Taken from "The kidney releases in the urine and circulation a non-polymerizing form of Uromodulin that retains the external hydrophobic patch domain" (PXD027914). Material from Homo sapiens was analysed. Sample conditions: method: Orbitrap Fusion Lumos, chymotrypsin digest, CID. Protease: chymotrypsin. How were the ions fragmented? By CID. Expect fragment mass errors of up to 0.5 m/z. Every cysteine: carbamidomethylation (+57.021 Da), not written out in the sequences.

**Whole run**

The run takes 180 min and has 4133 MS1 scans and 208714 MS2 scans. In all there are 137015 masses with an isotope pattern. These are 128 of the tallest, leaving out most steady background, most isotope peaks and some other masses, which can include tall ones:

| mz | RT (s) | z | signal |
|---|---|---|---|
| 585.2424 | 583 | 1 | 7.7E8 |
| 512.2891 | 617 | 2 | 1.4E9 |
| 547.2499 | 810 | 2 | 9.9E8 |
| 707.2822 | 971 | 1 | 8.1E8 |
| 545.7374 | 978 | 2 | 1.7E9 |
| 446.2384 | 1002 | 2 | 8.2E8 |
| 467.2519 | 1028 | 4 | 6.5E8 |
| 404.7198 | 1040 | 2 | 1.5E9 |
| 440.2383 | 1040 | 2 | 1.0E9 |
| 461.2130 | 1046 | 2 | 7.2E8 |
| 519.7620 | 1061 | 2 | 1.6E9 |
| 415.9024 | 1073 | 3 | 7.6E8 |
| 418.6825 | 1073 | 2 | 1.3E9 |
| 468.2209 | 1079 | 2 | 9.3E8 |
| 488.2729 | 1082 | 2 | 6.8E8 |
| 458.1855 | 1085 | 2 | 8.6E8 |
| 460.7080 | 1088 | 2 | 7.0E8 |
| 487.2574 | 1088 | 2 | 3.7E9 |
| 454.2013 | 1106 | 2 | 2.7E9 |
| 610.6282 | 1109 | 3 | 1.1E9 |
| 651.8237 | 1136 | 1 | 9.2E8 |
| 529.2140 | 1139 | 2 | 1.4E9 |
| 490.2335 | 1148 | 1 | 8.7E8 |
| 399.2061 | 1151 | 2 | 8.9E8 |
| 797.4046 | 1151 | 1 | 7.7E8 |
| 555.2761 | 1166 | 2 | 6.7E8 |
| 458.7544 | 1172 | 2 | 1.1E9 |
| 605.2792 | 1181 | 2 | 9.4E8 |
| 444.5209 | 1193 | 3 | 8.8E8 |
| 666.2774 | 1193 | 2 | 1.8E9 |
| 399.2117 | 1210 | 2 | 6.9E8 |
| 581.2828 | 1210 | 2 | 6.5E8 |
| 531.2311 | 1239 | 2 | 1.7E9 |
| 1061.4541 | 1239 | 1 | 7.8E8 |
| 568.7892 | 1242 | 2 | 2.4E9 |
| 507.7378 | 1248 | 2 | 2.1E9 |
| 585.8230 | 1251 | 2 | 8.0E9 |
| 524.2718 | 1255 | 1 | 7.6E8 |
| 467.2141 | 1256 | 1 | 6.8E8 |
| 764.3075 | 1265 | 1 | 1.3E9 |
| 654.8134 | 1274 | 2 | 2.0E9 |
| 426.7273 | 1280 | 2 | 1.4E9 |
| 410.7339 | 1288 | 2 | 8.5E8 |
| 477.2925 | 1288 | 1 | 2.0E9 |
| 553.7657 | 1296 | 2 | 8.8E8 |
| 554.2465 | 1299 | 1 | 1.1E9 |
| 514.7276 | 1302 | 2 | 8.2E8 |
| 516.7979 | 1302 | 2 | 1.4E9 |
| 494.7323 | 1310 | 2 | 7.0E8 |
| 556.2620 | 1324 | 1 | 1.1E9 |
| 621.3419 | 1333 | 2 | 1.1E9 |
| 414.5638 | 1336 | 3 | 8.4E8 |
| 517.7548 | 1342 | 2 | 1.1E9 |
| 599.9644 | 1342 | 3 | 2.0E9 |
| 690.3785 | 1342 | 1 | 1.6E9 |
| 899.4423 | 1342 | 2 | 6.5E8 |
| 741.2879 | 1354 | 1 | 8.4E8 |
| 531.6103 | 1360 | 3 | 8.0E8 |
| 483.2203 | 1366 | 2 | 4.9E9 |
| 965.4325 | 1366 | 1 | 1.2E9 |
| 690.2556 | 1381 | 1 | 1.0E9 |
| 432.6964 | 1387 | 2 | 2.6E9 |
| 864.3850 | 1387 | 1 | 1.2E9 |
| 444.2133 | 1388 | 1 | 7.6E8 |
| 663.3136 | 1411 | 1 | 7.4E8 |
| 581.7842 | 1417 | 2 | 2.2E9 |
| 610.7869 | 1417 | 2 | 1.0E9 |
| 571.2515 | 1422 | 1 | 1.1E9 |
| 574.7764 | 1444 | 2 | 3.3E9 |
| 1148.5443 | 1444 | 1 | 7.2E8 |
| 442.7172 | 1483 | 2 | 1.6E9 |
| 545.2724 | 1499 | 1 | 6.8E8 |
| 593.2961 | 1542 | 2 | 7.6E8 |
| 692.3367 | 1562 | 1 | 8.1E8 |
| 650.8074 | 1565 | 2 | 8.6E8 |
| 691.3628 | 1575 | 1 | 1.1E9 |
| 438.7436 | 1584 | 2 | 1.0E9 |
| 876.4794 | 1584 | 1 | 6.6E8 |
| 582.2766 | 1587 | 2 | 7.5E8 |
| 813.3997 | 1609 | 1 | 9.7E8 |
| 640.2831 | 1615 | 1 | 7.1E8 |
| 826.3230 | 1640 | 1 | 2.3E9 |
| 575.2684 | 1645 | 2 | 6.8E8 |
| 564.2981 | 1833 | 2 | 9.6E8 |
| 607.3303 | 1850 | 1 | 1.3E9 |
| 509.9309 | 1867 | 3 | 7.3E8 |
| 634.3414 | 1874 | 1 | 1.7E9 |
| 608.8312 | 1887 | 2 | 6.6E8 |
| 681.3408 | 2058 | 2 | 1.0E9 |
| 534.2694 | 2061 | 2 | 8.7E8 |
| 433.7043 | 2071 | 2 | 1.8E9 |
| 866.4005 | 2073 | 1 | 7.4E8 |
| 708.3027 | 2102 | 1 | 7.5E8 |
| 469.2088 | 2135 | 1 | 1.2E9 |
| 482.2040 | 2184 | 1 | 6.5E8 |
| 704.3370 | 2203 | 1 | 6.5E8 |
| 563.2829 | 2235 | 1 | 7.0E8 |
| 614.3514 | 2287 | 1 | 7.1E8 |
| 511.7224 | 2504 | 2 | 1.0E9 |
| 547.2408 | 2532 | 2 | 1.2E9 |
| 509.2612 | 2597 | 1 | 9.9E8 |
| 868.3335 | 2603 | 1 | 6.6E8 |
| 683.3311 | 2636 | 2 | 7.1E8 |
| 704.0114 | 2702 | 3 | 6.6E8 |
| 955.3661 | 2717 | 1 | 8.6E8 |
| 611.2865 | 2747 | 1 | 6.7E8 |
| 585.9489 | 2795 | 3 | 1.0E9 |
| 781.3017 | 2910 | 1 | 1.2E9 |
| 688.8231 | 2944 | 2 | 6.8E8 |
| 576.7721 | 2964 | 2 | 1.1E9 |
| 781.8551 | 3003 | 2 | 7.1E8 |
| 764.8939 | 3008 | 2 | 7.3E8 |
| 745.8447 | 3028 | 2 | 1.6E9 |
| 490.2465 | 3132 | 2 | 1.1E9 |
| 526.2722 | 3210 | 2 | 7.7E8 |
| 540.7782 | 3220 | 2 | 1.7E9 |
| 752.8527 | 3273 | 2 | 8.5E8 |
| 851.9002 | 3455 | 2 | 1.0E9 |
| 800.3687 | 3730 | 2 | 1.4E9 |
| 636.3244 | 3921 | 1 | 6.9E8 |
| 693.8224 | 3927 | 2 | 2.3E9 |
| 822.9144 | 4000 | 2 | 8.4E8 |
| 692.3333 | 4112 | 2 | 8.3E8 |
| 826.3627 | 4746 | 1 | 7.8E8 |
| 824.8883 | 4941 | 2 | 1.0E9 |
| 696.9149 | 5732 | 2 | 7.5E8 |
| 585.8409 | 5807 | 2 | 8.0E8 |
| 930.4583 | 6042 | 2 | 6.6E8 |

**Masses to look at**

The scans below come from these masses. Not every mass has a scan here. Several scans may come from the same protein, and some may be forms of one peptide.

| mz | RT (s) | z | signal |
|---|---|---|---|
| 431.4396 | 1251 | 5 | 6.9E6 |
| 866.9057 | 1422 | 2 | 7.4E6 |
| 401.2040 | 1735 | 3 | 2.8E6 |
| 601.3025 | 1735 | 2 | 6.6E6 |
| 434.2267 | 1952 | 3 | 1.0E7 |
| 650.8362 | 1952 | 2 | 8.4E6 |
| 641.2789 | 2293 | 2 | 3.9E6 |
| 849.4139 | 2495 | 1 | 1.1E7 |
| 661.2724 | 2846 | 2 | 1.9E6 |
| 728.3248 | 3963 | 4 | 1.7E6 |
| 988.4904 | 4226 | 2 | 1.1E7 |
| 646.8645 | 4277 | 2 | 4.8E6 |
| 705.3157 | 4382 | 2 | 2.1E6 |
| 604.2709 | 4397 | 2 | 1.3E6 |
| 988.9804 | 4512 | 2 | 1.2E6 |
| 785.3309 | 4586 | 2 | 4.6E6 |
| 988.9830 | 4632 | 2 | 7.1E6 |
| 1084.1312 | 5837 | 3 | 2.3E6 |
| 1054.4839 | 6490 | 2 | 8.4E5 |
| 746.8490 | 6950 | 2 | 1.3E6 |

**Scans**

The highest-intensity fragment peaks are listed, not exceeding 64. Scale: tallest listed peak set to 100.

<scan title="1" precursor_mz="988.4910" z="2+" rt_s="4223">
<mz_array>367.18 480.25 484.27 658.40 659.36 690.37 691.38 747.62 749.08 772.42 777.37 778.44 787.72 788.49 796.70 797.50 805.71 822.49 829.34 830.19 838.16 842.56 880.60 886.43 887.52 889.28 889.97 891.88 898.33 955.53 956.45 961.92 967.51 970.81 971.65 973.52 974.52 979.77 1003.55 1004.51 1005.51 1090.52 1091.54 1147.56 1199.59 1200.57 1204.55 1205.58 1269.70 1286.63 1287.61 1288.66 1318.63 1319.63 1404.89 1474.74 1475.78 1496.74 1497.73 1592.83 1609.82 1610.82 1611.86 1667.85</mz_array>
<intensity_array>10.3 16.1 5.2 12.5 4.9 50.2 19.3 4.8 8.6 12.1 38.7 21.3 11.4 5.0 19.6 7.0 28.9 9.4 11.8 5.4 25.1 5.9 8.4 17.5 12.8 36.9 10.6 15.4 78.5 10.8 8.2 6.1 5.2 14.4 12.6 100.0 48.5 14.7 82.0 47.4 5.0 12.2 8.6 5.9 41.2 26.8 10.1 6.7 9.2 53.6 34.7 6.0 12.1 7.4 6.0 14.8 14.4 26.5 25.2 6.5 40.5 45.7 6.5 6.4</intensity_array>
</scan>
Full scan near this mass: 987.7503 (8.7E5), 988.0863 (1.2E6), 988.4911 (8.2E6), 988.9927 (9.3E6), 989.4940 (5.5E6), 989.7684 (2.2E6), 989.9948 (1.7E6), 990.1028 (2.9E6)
Fragment annotation: 973.52 b10, 1003.55 y9, 1286.63 b13, 690.37 y6, 974.52 b10 isotope, 1004.51 y9 isotope, 1610.82 b16 isotope, 1199.59 b12, 1609.82 b16, 777.37 y7, 1287.61 b13 isotope, 805.71 b16++, 1200.57 b12 isotope, 1496.74 b15, 1497.73 b15 isotope, 838.16 y16++, 778.44 y7 isotope, 691.38 y6 isotope, 886.43 b9, 480.25 y4, 1474.74 y14, 979.77 precursor-H2O++, 1475.78 y14 isotope, 658.40 b6, 1090.52 y10, 772.42 b7, 1318.63 y13, 829.34 b8, 787.72 y15++, 955.53 b10-H2O, 367.18 y3, 1204.55 y12, 749.08 b15++, 1091.54 y10 isotope, 1319.63 y13 isotope, 1205.58 y12 isotope, 1592.83 b16-NH3, 1147.56 y11, 830.19 b8 isotope, 484.27 b5-H2O, 659.36 b6 isotope
Suggested sequence: DSVTVRNGGSPESPIIGQY
P(correct): 99%
Protein: Cubilin (CUBN, O60494)

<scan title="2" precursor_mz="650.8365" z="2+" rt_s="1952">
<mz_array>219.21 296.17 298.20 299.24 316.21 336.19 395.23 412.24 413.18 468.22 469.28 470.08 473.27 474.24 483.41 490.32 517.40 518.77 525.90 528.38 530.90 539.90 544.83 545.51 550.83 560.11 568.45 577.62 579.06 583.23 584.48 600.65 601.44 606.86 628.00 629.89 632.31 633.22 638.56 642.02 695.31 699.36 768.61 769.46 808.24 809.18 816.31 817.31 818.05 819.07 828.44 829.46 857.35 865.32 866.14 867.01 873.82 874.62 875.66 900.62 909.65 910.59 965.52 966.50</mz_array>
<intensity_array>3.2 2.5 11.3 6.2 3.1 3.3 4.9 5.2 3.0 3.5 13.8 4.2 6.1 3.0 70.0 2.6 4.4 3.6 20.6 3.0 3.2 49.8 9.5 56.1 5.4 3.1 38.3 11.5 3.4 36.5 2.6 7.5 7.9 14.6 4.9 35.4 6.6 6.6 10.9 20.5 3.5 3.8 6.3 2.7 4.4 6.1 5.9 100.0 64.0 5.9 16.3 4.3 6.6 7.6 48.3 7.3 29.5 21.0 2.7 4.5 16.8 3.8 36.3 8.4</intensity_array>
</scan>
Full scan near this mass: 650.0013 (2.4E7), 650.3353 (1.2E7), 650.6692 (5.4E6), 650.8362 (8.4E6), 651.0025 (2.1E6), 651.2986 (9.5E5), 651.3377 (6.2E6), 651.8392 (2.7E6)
Fragment annotation: 483.41 b8++, 539.90 b9++, 568.45 b10++, 965.52 b8, 642.02 precursor-H2O++, 828.44 b7, 298.20 b3-NH3, 966.50 b8 isotope, 857.35 y7, 473.27 y4, 829.46 b7 isotope, 699.36 b6, 336.19 y3
Suggested sequence: VTNERVEHIGF
P(correct): 99%
Protein: Cubilin (CUBN, O60494)

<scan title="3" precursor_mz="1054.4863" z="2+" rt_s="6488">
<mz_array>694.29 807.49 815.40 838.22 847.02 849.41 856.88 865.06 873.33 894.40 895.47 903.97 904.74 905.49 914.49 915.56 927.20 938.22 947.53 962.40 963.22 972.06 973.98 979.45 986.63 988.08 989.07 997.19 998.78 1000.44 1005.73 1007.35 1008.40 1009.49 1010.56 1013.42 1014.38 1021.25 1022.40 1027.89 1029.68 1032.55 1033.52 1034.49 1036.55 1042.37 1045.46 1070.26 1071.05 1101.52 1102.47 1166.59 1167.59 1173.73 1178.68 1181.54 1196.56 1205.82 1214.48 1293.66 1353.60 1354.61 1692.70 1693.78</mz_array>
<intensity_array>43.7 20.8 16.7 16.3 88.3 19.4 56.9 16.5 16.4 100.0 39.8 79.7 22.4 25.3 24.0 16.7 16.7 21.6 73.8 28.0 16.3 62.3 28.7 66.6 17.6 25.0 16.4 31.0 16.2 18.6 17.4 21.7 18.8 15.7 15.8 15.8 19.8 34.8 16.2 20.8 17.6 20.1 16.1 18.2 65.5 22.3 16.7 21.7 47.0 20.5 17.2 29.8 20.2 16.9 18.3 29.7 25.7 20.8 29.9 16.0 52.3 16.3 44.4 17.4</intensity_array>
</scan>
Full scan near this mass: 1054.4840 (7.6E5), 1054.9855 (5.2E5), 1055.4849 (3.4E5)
Fragment annotation: 894.40 y7, 847.02 y15++, 903.97 y16++, 947.53 y17++, 972.06 b18++, 1353.60 y12, 1692.70 y15, 694.29 y5, 895.47 y7 isotope, 1214.48 b12, 1181.54 y10, 1196.56 b12-H2O, 1007.35 y8, 807.49 y6, 1101.52 b11, 1014.38 b10, 1693.78 y15 isotope, 1102.47 b11 isotope, 1045.46 precursor-H2O++, 1354.61 y12 isotope
Suggested sequence: TLSNPNQGN(deam)SSISIHFEDF
P(correct): 95%
Protein: Cubilin (CUBN, O60494)

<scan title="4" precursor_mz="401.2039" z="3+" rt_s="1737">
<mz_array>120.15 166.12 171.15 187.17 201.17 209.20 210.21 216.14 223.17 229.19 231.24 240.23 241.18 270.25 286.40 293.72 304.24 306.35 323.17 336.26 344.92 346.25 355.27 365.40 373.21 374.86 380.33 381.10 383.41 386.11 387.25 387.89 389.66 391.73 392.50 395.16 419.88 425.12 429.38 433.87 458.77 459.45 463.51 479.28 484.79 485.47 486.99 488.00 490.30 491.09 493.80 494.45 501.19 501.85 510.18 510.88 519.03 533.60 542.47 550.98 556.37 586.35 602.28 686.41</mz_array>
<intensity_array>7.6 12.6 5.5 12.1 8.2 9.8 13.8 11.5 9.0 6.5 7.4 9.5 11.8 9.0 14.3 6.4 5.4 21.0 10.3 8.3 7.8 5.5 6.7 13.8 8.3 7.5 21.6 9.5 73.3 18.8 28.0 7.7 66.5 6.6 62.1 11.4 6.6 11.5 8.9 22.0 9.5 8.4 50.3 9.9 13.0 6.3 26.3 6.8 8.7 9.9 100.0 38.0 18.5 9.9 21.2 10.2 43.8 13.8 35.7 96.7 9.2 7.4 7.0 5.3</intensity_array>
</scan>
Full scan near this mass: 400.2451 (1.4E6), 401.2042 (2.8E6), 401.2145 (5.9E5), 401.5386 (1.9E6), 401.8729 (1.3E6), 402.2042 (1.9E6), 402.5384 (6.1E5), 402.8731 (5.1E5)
Against scan 2, the neutral mass is about 99.07 Da lighter. Recurring here: scan 2's y3. Shifted by that mass, divided by the ion's charge: scan 2's b8++ to 433.87 (b7++ here), b9++ to 490.30 (b8++ here), b10++ to 519.03 (b9++ here).
Fragment annotation: 493.80 y8++, 550.98 y9++, 519.03 b9++, 433.87 b7++, 501.19 b4, 365.40 b6++, 166.12 y1, 216.14 b2, 223.17 y2, 429.38 y7++, 490.30 b8++, 336.26 y3, 120.15 imm(F), 602.28 y5
Suggested sequence: TNERVEHIGF
P(correct): 99%
Protein: Cubilin (CUBN, O60494)

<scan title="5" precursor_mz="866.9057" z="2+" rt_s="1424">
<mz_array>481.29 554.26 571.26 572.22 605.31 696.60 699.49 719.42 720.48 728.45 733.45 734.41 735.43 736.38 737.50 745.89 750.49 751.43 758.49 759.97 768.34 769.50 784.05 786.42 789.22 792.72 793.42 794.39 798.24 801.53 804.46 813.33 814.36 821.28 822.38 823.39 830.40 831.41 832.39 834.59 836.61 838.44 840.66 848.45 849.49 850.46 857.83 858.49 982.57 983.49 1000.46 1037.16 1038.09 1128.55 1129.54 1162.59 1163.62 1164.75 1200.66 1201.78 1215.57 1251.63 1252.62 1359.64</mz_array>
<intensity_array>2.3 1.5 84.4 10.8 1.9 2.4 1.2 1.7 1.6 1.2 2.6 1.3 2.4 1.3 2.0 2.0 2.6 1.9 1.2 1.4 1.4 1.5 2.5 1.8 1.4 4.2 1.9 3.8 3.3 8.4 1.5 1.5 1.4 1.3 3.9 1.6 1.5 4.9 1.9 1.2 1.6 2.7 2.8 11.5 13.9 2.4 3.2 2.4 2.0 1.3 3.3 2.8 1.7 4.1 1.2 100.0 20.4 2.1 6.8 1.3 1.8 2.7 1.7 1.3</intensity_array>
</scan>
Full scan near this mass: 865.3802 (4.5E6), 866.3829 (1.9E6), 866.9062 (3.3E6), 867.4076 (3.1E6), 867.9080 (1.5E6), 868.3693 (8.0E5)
Fragment annotation: 801.53 b15++, 1200.66 y11, 1128.55 b10, 1000.46 b9, 857.83 precursor-H2O++, 733.45 y7, 982.57 b9-H2O, 1201.78 y11 isotope, 734.41 y7 isotope, 1129.54 b10 isotope
Suggested sequence: CGNSNPRTIQSGSNQL
P(correct): 90%
Protein: Cubilin (CUBN, O60494)

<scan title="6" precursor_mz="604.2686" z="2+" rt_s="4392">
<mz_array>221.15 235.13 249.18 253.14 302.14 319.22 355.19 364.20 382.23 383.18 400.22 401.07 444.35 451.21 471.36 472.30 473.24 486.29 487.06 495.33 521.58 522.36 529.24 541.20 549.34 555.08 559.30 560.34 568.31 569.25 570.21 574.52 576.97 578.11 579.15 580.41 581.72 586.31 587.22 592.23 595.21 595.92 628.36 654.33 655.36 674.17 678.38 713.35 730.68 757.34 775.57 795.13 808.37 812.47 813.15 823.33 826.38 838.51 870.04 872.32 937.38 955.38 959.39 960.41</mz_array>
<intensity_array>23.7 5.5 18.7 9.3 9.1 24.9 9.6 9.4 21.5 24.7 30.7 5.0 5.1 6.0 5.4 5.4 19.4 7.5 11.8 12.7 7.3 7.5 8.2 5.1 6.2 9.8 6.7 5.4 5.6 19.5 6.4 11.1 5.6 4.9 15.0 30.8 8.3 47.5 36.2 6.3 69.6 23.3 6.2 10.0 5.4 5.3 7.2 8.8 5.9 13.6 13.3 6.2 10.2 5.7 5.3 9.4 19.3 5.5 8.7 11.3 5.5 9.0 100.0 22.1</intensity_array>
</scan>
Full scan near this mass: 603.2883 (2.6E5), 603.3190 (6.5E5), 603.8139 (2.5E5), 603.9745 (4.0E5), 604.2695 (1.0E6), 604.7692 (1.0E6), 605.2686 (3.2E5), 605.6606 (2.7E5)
Fragment annotation: 959.39 y8, 595.21 precursor-H2O++, 221.15 a2, 960.41 y8 isotope, 382.23 y3, 826.38 b7, 249.18 b2, 757.34 y6, 495.33 y4, 872.32 y7, 808.37 b7-H2O, 364.20 y3-H2O, 253.14 y2, 955.38 b8, 713.35 b6, 592.23 y5-H2O, 451.21 b4, 937.38 b8-H2O, 235.13 y2-H2O
Suggested sequence: TFSDFDIEPH
P(correct): 99%
Protein: Cubilin (CUBN, O60494)

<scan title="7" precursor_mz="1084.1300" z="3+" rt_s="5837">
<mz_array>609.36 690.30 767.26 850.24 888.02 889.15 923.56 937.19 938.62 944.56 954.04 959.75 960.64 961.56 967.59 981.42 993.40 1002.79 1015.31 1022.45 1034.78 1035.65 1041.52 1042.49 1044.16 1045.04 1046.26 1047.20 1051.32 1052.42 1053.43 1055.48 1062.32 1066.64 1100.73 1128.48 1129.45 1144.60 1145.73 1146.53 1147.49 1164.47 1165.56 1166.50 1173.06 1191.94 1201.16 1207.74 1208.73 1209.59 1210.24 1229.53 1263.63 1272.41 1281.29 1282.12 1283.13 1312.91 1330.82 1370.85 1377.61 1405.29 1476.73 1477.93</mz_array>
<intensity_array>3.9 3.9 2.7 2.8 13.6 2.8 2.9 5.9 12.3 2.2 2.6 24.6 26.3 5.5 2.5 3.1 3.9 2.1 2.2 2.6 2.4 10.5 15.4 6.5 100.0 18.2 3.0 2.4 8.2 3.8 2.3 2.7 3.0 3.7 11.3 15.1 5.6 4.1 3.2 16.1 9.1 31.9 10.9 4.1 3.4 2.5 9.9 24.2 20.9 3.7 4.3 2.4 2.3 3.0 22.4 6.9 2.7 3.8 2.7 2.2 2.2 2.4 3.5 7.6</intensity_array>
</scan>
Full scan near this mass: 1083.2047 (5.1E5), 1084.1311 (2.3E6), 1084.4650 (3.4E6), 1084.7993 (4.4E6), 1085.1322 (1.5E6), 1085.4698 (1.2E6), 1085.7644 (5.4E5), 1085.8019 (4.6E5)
Fragment annotation: 1044.16 y19++, 1164.47 b12, 1281.29 y24++, 1146.53 b12-H2O, 1041.52 y9, 1128.48 y10, 888.02 y16++, 938.62 y17++, 1100.73 y20++, 1165.56 b12 isotope, 1201.16 y23++, 1147.49 b12-H2O isotope, 1051.32 b11, 1042.49 y9 isotope, 1129.45 y10 isotope, 609.36 y5, 690.30 b7, 1052.42 b11 isotope, 1476.73 b15, 850.24 b8, 1229.53 y11, 944.56 y8
Suggested sequence: TSSEDAVCGGSLPNTPEGN(deam)FTSPGYDGVRN(deam)Y
P(correct): 70%
Protein: Cubilin (CUBN, O60494), if the peptide is right

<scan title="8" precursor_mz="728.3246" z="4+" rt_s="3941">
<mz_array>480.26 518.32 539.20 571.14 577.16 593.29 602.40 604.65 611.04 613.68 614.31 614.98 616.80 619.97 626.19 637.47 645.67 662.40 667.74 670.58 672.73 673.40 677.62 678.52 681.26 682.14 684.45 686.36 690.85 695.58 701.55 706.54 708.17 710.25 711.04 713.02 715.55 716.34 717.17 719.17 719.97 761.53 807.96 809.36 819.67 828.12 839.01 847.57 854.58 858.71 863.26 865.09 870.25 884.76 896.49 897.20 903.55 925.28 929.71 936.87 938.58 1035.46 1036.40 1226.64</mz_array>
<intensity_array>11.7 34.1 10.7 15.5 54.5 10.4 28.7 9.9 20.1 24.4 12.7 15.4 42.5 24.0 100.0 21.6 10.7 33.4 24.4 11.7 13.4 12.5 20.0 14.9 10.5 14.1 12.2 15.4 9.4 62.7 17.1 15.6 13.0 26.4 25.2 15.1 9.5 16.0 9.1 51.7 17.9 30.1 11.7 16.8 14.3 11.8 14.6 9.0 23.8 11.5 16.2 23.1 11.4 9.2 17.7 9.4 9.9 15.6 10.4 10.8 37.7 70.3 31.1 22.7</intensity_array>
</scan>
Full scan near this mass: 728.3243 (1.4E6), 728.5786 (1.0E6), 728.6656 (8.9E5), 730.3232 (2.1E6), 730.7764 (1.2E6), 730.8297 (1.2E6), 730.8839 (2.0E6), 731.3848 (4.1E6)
Fragment annotation: 626.19 b16+++, 1035.46 y8, 695.58 y5 or b12++, 577.16 b15+++, 938.58 y7, 518.32 y8++, 1036.40 y8 isotope, 761.53 y12++, 854.58 y13++ or a8, 865.09 b15++, 809.36 y6
Suggested sequence: HSDN(deam)GTIRSPHWPQNFPENSRCSW
P(correct): 85%
Protein: Cubilin (CUBN, O60494)

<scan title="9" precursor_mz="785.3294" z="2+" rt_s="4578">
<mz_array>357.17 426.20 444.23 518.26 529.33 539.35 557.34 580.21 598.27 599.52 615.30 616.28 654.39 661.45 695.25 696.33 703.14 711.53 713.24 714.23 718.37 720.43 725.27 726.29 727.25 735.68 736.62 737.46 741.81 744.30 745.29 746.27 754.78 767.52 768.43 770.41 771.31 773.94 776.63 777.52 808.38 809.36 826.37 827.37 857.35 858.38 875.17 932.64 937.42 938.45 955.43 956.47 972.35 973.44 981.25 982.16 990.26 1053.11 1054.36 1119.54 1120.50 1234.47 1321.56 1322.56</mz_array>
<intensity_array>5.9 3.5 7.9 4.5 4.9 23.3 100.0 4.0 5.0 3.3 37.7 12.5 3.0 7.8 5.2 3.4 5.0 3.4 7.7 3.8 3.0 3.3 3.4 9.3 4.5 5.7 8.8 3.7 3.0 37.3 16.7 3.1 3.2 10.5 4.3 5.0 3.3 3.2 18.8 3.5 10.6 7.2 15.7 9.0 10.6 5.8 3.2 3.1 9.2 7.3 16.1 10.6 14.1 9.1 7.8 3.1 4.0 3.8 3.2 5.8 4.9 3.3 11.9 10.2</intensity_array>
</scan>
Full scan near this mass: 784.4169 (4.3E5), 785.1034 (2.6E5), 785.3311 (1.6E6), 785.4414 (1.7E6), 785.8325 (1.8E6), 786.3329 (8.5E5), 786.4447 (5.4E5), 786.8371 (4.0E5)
Compared with scan 6, this peptide measures about 362.12 Da heavier. The peaks in common include scan 6's b6, b7 and b8. Shifted by that mass: scan 6's y2 to 615.30 (y5 here), y3 to 744.30 (y6 here), y4 to 857.35 (y7 here), y6 to 1119.54 (y9 here), y7 to 1234.47 (y10 here).
Fragment annotation: 615.30 y5, 744.30 y6, 776.63 precursor-H2O++, 745.29 y6 isotope, 955.43 b8, 826.37 b7, 972.35 y8, 616.28 y5 isotope, 1321.56 y11, 956.47 b8 isotope, 808.38 b7-H2O, 857.35 y7, 1322.56 y11 isotope, 726.29 y6-H2O, 937.42 b8-H2O, 973.44 y8 isotope, 827.37 b7 isotope, 661.45 y11++, 713.24 b6, 858.38 y7 isotope, 1119.54 y9, 695.25 b6-H2O, 598.27 b5, 1120.50 y9 isotope, 518.26 y4, 727.25 y6-H2O isotope, 580.21 b5-H2O, 714.23 b6 isotope, 1234.47 y10
Suggested sequence: TFSDFDIEPHTTC
P(correct): 99%
Protein: Cubilin (CUBN, O60494)

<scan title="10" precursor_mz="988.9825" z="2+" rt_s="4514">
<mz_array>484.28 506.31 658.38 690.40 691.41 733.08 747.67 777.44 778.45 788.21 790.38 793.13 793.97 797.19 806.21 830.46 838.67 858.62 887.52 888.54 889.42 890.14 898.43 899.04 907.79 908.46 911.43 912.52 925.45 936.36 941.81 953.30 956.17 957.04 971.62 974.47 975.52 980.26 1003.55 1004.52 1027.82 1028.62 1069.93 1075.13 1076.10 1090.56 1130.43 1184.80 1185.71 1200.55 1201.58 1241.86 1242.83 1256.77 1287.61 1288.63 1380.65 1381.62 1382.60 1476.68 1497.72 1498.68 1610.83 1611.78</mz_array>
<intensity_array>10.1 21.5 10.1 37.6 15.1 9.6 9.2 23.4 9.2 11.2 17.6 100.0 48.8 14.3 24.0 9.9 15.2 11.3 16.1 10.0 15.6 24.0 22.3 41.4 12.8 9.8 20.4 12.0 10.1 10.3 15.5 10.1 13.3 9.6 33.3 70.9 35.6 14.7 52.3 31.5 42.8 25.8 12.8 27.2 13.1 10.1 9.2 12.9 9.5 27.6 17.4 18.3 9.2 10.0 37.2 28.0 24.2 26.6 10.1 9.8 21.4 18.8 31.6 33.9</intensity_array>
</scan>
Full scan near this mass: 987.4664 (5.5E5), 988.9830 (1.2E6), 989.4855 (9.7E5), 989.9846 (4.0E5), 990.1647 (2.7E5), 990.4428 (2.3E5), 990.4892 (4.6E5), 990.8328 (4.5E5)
Against scan 1, the neutral mass is about 0.98 Da heavier. Recurring here: scan 1's b6, y6, y7, y9, y10 and y15++.
Fragment annotation: 974.47 b10, 1003.55 y9, 690.40 y6, 1287.61 b13, 975.52 b10 isotope, 1611.78 b16 isotope, 1610.83 b16, 1004.52 y9 isotope, 1288.63 b13 isotope, 1200.55 b12, 777.44 y7, 1497.72 b15, 1498.68 b15 isotope, 1201.58 b12 isotope, 887.52 b9, 889.42 y8-NH3, 838.67 y16++, 691.41 y6 isotope, 980.26 precursor-H2O++, 788.21 y15++, 484.28 b5-H2O, 1090.56 y10, 658.38 b6, 888.54 b9 isotope, 830.46 b8, 778.45 y7 isotope
Suggested sequence: DSVTVRN(deam)GGSPESPIIGQY
P(correct): 95%
Protein: Cubilin (CUBN, O60494)

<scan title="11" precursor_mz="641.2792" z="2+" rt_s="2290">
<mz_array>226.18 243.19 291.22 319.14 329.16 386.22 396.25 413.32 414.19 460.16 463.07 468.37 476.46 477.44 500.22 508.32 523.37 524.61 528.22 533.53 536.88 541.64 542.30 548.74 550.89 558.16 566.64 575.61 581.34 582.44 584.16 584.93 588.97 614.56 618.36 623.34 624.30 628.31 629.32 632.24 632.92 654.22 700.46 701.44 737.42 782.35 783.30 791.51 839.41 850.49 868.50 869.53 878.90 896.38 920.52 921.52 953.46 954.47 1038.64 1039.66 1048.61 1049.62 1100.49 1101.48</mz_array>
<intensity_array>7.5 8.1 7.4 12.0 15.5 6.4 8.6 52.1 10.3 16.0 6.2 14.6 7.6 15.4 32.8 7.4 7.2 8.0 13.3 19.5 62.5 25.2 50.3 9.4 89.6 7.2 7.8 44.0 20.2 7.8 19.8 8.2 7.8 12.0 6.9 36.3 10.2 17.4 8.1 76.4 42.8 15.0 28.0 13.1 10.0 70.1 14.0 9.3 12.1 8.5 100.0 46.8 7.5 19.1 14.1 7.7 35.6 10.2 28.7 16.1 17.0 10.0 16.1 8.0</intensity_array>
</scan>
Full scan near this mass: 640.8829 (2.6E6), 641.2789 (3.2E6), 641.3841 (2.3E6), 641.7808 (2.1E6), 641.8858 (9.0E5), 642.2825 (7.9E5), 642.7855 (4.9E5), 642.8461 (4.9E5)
Fragment annotation: 550.89 b11++, 632.24 precursor-H2O++, 782.35 b7, 953.46 b10, 500.22 y5, 896.38 b9, 628.31 y6, 1100.49 b11, 329.16 y2, 477.44 b10++, 654.22 b6, 783.30 b7 isotope, 839.41 b8, 954.47 b10 isotope, 629.32 y6 isotope, 1101.48 b11 isotope, 386.22 y3
Suggested sequence: NSDHSLQGGGFY
P(correct): 99%
Protein: Cubilin (CUBN, O60494)

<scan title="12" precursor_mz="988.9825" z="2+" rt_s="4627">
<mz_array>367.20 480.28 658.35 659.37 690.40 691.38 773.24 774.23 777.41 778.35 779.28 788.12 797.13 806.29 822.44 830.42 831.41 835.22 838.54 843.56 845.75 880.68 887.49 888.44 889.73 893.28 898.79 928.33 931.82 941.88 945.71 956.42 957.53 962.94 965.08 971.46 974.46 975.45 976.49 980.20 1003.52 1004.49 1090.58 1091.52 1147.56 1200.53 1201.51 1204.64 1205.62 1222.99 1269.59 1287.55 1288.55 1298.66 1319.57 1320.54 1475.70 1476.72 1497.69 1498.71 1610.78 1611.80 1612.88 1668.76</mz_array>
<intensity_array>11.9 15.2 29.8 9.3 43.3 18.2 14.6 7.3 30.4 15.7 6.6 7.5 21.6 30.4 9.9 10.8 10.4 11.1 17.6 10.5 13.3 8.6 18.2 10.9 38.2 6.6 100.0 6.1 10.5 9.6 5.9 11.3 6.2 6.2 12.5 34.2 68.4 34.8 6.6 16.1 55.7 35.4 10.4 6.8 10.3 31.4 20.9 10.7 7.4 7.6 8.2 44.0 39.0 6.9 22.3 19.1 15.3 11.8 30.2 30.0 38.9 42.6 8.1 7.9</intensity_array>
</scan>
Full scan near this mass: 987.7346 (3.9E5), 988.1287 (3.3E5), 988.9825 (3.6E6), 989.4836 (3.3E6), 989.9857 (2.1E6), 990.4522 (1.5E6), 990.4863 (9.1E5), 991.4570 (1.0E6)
Same precursor as scan 10, but 2 min later. Recurring here: scan 10's b15, b16, y6, y7, y9, y10, y15++ and y16++.
Fragment annotation: 974.46 b10, 1003.52 y9, 1287.55 b13, 690.40 y6, 1611.80 b16 isotope, 1288.55 b13 isotope, 1610.78 b16, 1004.49 y9 isotope, 975.45 b10 isotope, 1200.53 b12, 777.41 y7, 1497.69 b15, 1498.71 b15 isotope, 658.35 b6, 1319.57 y13, 1201.51 b12 isotope, 1320.54 y13 isotope, 691.38 y6 isotope, 887.49 b9, 838.54 y16++, 980.20 precursor-H2O++, 778.35 y7 isotope, 1475.70 y14, 480.28 y4, 773.24 b7, 367.20 y3, 1476.72 y14 isotope, 956.42 b10-H2O, 830.42 b8, 1204.64 y12, 1090.58 y10, 1147.56 y11, 659.37 b6 isotope, 1269.59 b13-H2O, 788.12 y15++, 1205.62 y12 isotope, 774.23 b7 isotope, 1091.52 y10 isotope
Suggested sequence: DSVTVRN(deam)GGSPESPIIGQY
P(correct): 98%
Protein: Cubilin (CUBN, O60494)

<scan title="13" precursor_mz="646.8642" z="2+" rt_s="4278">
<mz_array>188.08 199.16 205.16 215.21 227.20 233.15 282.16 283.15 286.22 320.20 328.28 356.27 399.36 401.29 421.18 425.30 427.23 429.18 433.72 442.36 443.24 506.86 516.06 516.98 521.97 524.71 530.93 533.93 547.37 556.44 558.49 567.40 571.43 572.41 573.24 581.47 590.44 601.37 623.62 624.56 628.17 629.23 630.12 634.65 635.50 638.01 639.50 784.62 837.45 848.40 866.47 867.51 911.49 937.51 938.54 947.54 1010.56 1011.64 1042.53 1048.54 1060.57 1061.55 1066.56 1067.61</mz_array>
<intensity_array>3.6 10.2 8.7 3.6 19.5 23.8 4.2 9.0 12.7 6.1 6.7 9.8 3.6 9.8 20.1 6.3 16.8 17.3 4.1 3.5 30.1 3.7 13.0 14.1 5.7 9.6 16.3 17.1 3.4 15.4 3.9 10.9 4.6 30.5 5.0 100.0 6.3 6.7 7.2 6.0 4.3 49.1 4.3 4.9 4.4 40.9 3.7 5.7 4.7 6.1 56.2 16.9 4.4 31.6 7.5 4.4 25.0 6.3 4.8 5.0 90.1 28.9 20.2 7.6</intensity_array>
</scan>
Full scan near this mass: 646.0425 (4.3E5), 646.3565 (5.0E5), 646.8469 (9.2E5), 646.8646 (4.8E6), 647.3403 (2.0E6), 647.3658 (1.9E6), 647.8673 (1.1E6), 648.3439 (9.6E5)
Fragment annotation: 581.47 b11++ or y11-H2O++, 1060.57 b10, 866.47 y8, 638.01 precursor-H2O++, 937.51 y9, 1061.55 b10 isotope, 233.15 y2, 1066.56 y10, 227.20 b2, 429.18 y4-H2O, 533.93 y10++, 867.51 y8 isotope, 427.23 b4, 530.93 b10++, 199.16 a2, 356.27 b3, 1067.61 y10 isotope, 938.54 y9 isotope, 590.44 y11++, 848.40 y8-H2O, 1048.54 y10-H2O, 1042.53 b10-H2O, 947.54 b9, 433.72 y8++, 215.21 y2-H2O, 399.36 a4
Suggested sequence: LLEAPQGHTITL
P(correct): 99%
Protein: Cubilin (CUBN, O60494)

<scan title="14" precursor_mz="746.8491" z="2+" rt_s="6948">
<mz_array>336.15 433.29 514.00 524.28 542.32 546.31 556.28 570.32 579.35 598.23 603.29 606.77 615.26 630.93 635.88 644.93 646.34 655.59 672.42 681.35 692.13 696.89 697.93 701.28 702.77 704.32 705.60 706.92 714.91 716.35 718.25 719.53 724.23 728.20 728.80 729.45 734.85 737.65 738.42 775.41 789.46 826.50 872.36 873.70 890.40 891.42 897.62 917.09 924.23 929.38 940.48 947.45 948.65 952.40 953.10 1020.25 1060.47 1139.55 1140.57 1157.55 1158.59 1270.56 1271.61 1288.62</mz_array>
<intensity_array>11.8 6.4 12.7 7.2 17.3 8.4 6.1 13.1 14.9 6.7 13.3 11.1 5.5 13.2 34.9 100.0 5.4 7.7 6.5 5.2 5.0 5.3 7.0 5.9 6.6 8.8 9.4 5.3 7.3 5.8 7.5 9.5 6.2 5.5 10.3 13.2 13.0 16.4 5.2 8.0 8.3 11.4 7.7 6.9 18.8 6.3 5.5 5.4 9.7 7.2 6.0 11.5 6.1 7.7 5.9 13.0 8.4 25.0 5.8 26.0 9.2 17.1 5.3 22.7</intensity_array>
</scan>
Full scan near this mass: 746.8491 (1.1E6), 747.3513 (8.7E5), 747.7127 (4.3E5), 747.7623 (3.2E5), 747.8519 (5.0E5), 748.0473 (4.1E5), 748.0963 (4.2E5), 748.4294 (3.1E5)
Fragment annotation: 644.93 b12++, 635.88 b12-H2O++, 1157.55 b11, 1139.55 b11-H2O, 1288.62 b12, 890.40 b8, 1270.56 b12-H2O, 579.35 b11++, 603.29 y5, 336.15 y2, 947.45 b9, 1158.59 b11 isotope, 704.32 b6, 546.31 y4, 1060.47 y10, 789.46 y7, 775.41 b7, 872.36 b8-H2O, 718.25 y6, 929.38 b9-H2O, 433.29 b3, 891.42 b8 isotope
Suggested sequence: EFRVGDADGPLMW
P(correct): 99%
Protein: Cubilin (CUBN, O60494)

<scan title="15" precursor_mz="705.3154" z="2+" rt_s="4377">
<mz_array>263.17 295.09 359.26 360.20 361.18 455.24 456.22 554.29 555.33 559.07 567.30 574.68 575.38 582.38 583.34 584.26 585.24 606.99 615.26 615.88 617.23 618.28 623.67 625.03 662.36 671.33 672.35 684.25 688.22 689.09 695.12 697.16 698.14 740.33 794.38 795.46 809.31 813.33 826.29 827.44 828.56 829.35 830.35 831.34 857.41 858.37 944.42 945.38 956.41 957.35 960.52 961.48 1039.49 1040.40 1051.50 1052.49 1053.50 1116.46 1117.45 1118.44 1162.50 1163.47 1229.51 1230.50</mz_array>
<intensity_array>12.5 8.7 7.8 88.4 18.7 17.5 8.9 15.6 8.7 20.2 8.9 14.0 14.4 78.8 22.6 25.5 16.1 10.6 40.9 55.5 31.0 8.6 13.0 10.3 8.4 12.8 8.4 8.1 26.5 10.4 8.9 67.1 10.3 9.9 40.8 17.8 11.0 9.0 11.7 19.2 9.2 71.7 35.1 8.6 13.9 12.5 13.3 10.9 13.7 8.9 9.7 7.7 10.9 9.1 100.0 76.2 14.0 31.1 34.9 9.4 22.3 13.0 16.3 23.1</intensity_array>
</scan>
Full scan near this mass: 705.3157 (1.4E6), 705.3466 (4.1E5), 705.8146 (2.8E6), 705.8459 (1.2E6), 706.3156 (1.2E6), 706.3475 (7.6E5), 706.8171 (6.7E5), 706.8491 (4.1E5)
Fragment annotation: 697.16 y6, 584.26 y5, 455.24 y4, 826.29 b7, 698.14 y6 isotope
Suggested sequence: TFSDFDIEPHTT
P(correct): 40%
Protein: Cubilin (CUBN, O60494), if the peptide is right

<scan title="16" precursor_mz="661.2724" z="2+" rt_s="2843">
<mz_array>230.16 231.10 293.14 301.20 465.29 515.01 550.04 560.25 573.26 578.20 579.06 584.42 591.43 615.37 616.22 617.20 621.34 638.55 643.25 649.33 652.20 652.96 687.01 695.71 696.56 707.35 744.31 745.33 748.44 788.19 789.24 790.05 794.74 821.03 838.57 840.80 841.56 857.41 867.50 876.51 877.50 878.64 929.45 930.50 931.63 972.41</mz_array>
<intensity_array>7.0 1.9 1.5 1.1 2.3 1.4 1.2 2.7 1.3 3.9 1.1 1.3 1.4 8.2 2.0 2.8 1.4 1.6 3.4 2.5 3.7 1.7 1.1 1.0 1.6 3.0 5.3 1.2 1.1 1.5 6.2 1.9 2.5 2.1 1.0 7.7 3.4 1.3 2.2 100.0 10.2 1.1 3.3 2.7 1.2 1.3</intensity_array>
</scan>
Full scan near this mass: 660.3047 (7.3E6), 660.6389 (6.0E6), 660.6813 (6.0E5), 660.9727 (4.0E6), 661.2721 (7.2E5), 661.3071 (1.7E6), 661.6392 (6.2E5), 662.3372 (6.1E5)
Compared with scan 9, this peptide measures about 248.11 Da lighter. Shared peaks include that scan's y5 and y6. Shifted by that mass: scan 9's b6 to 465.29 (b4 here), b7 to 578.20 (b5 here), b8 to 707.35 (b6 here).
Fragment annotation: 615.37 y5, 744.31 y6, 578.20 b5, 707.35 b6, 465.29 b4, 616.22 y5 isotope, 745.33 y6 isotope, 579.06 b5 isotope
Suggested sequence: SDFDIEPHTTC
P(correct): 90%
Protein: Cubilin (CUBN, O60494)

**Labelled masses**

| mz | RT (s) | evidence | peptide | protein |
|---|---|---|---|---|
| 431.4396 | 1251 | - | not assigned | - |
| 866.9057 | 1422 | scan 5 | CGNSNPRTIQSGSNQL | CUBN |
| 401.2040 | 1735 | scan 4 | TNERVEHIGF | CUBN |
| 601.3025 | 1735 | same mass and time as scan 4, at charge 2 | TNERVEHIGF | CUBN |
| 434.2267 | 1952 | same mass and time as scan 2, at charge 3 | VTNERVEHIGF | CUBN |
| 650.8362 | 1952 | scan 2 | VTNERVEHIGF | CUBN |
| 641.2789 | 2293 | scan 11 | NSDHSLQGGGFY | CUBN |
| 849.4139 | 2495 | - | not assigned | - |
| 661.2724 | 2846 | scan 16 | SDFDIEPHTTC | CUBN |
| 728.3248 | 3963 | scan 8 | HSDN(deam)GTIRSPHWPQNFPENSRCSW | CUBN |
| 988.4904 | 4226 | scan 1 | DSVTVRNGGSPESPIIGQY | CUBN |
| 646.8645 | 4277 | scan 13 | LLEAPQGHTITL | CUBN |
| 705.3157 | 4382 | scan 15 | TFSDFDIEPHTT (only a guess) | CUBN, if the peptide is right |
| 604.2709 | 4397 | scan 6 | TFSDFDIEPH | CUBN |
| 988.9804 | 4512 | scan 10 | DSVTVRN(deam)GGSPESPIIGQY | CUBN |
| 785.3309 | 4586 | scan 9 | TFSDFDIEPHTTC | CUBN |
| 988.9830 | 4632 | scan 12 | DSVTVRN(deam)GGSPESPIIGQY | CUBN |
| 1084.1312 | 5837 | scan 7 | TSSEDAVCGGSLPNTPEGN(deam)FTSPGYDGVRN(deam)Y (uncertain) | CUBN, if the peptide is right |
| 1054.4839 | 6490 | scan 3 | TLSNPNQGN(deam)SSISIHFEDF | CUBN |
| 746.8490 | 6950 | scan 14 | EFRVGDADGPLMW | CUBN |

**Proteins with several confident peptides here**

- Scans 1, 2, 3, 4, 5, 6, 8, 9, 10, 11, 12, 13, 14 and 16: 12 peptides of Cubilin (CUBN, O60494). These scans cover residues 2602-2620, 2634-2646, 2670-2680, 2718-2742, 2745-2779, 2784-2795 and 2810-2833 of its 3623 residues. Scans 7 and 15 may belong here too.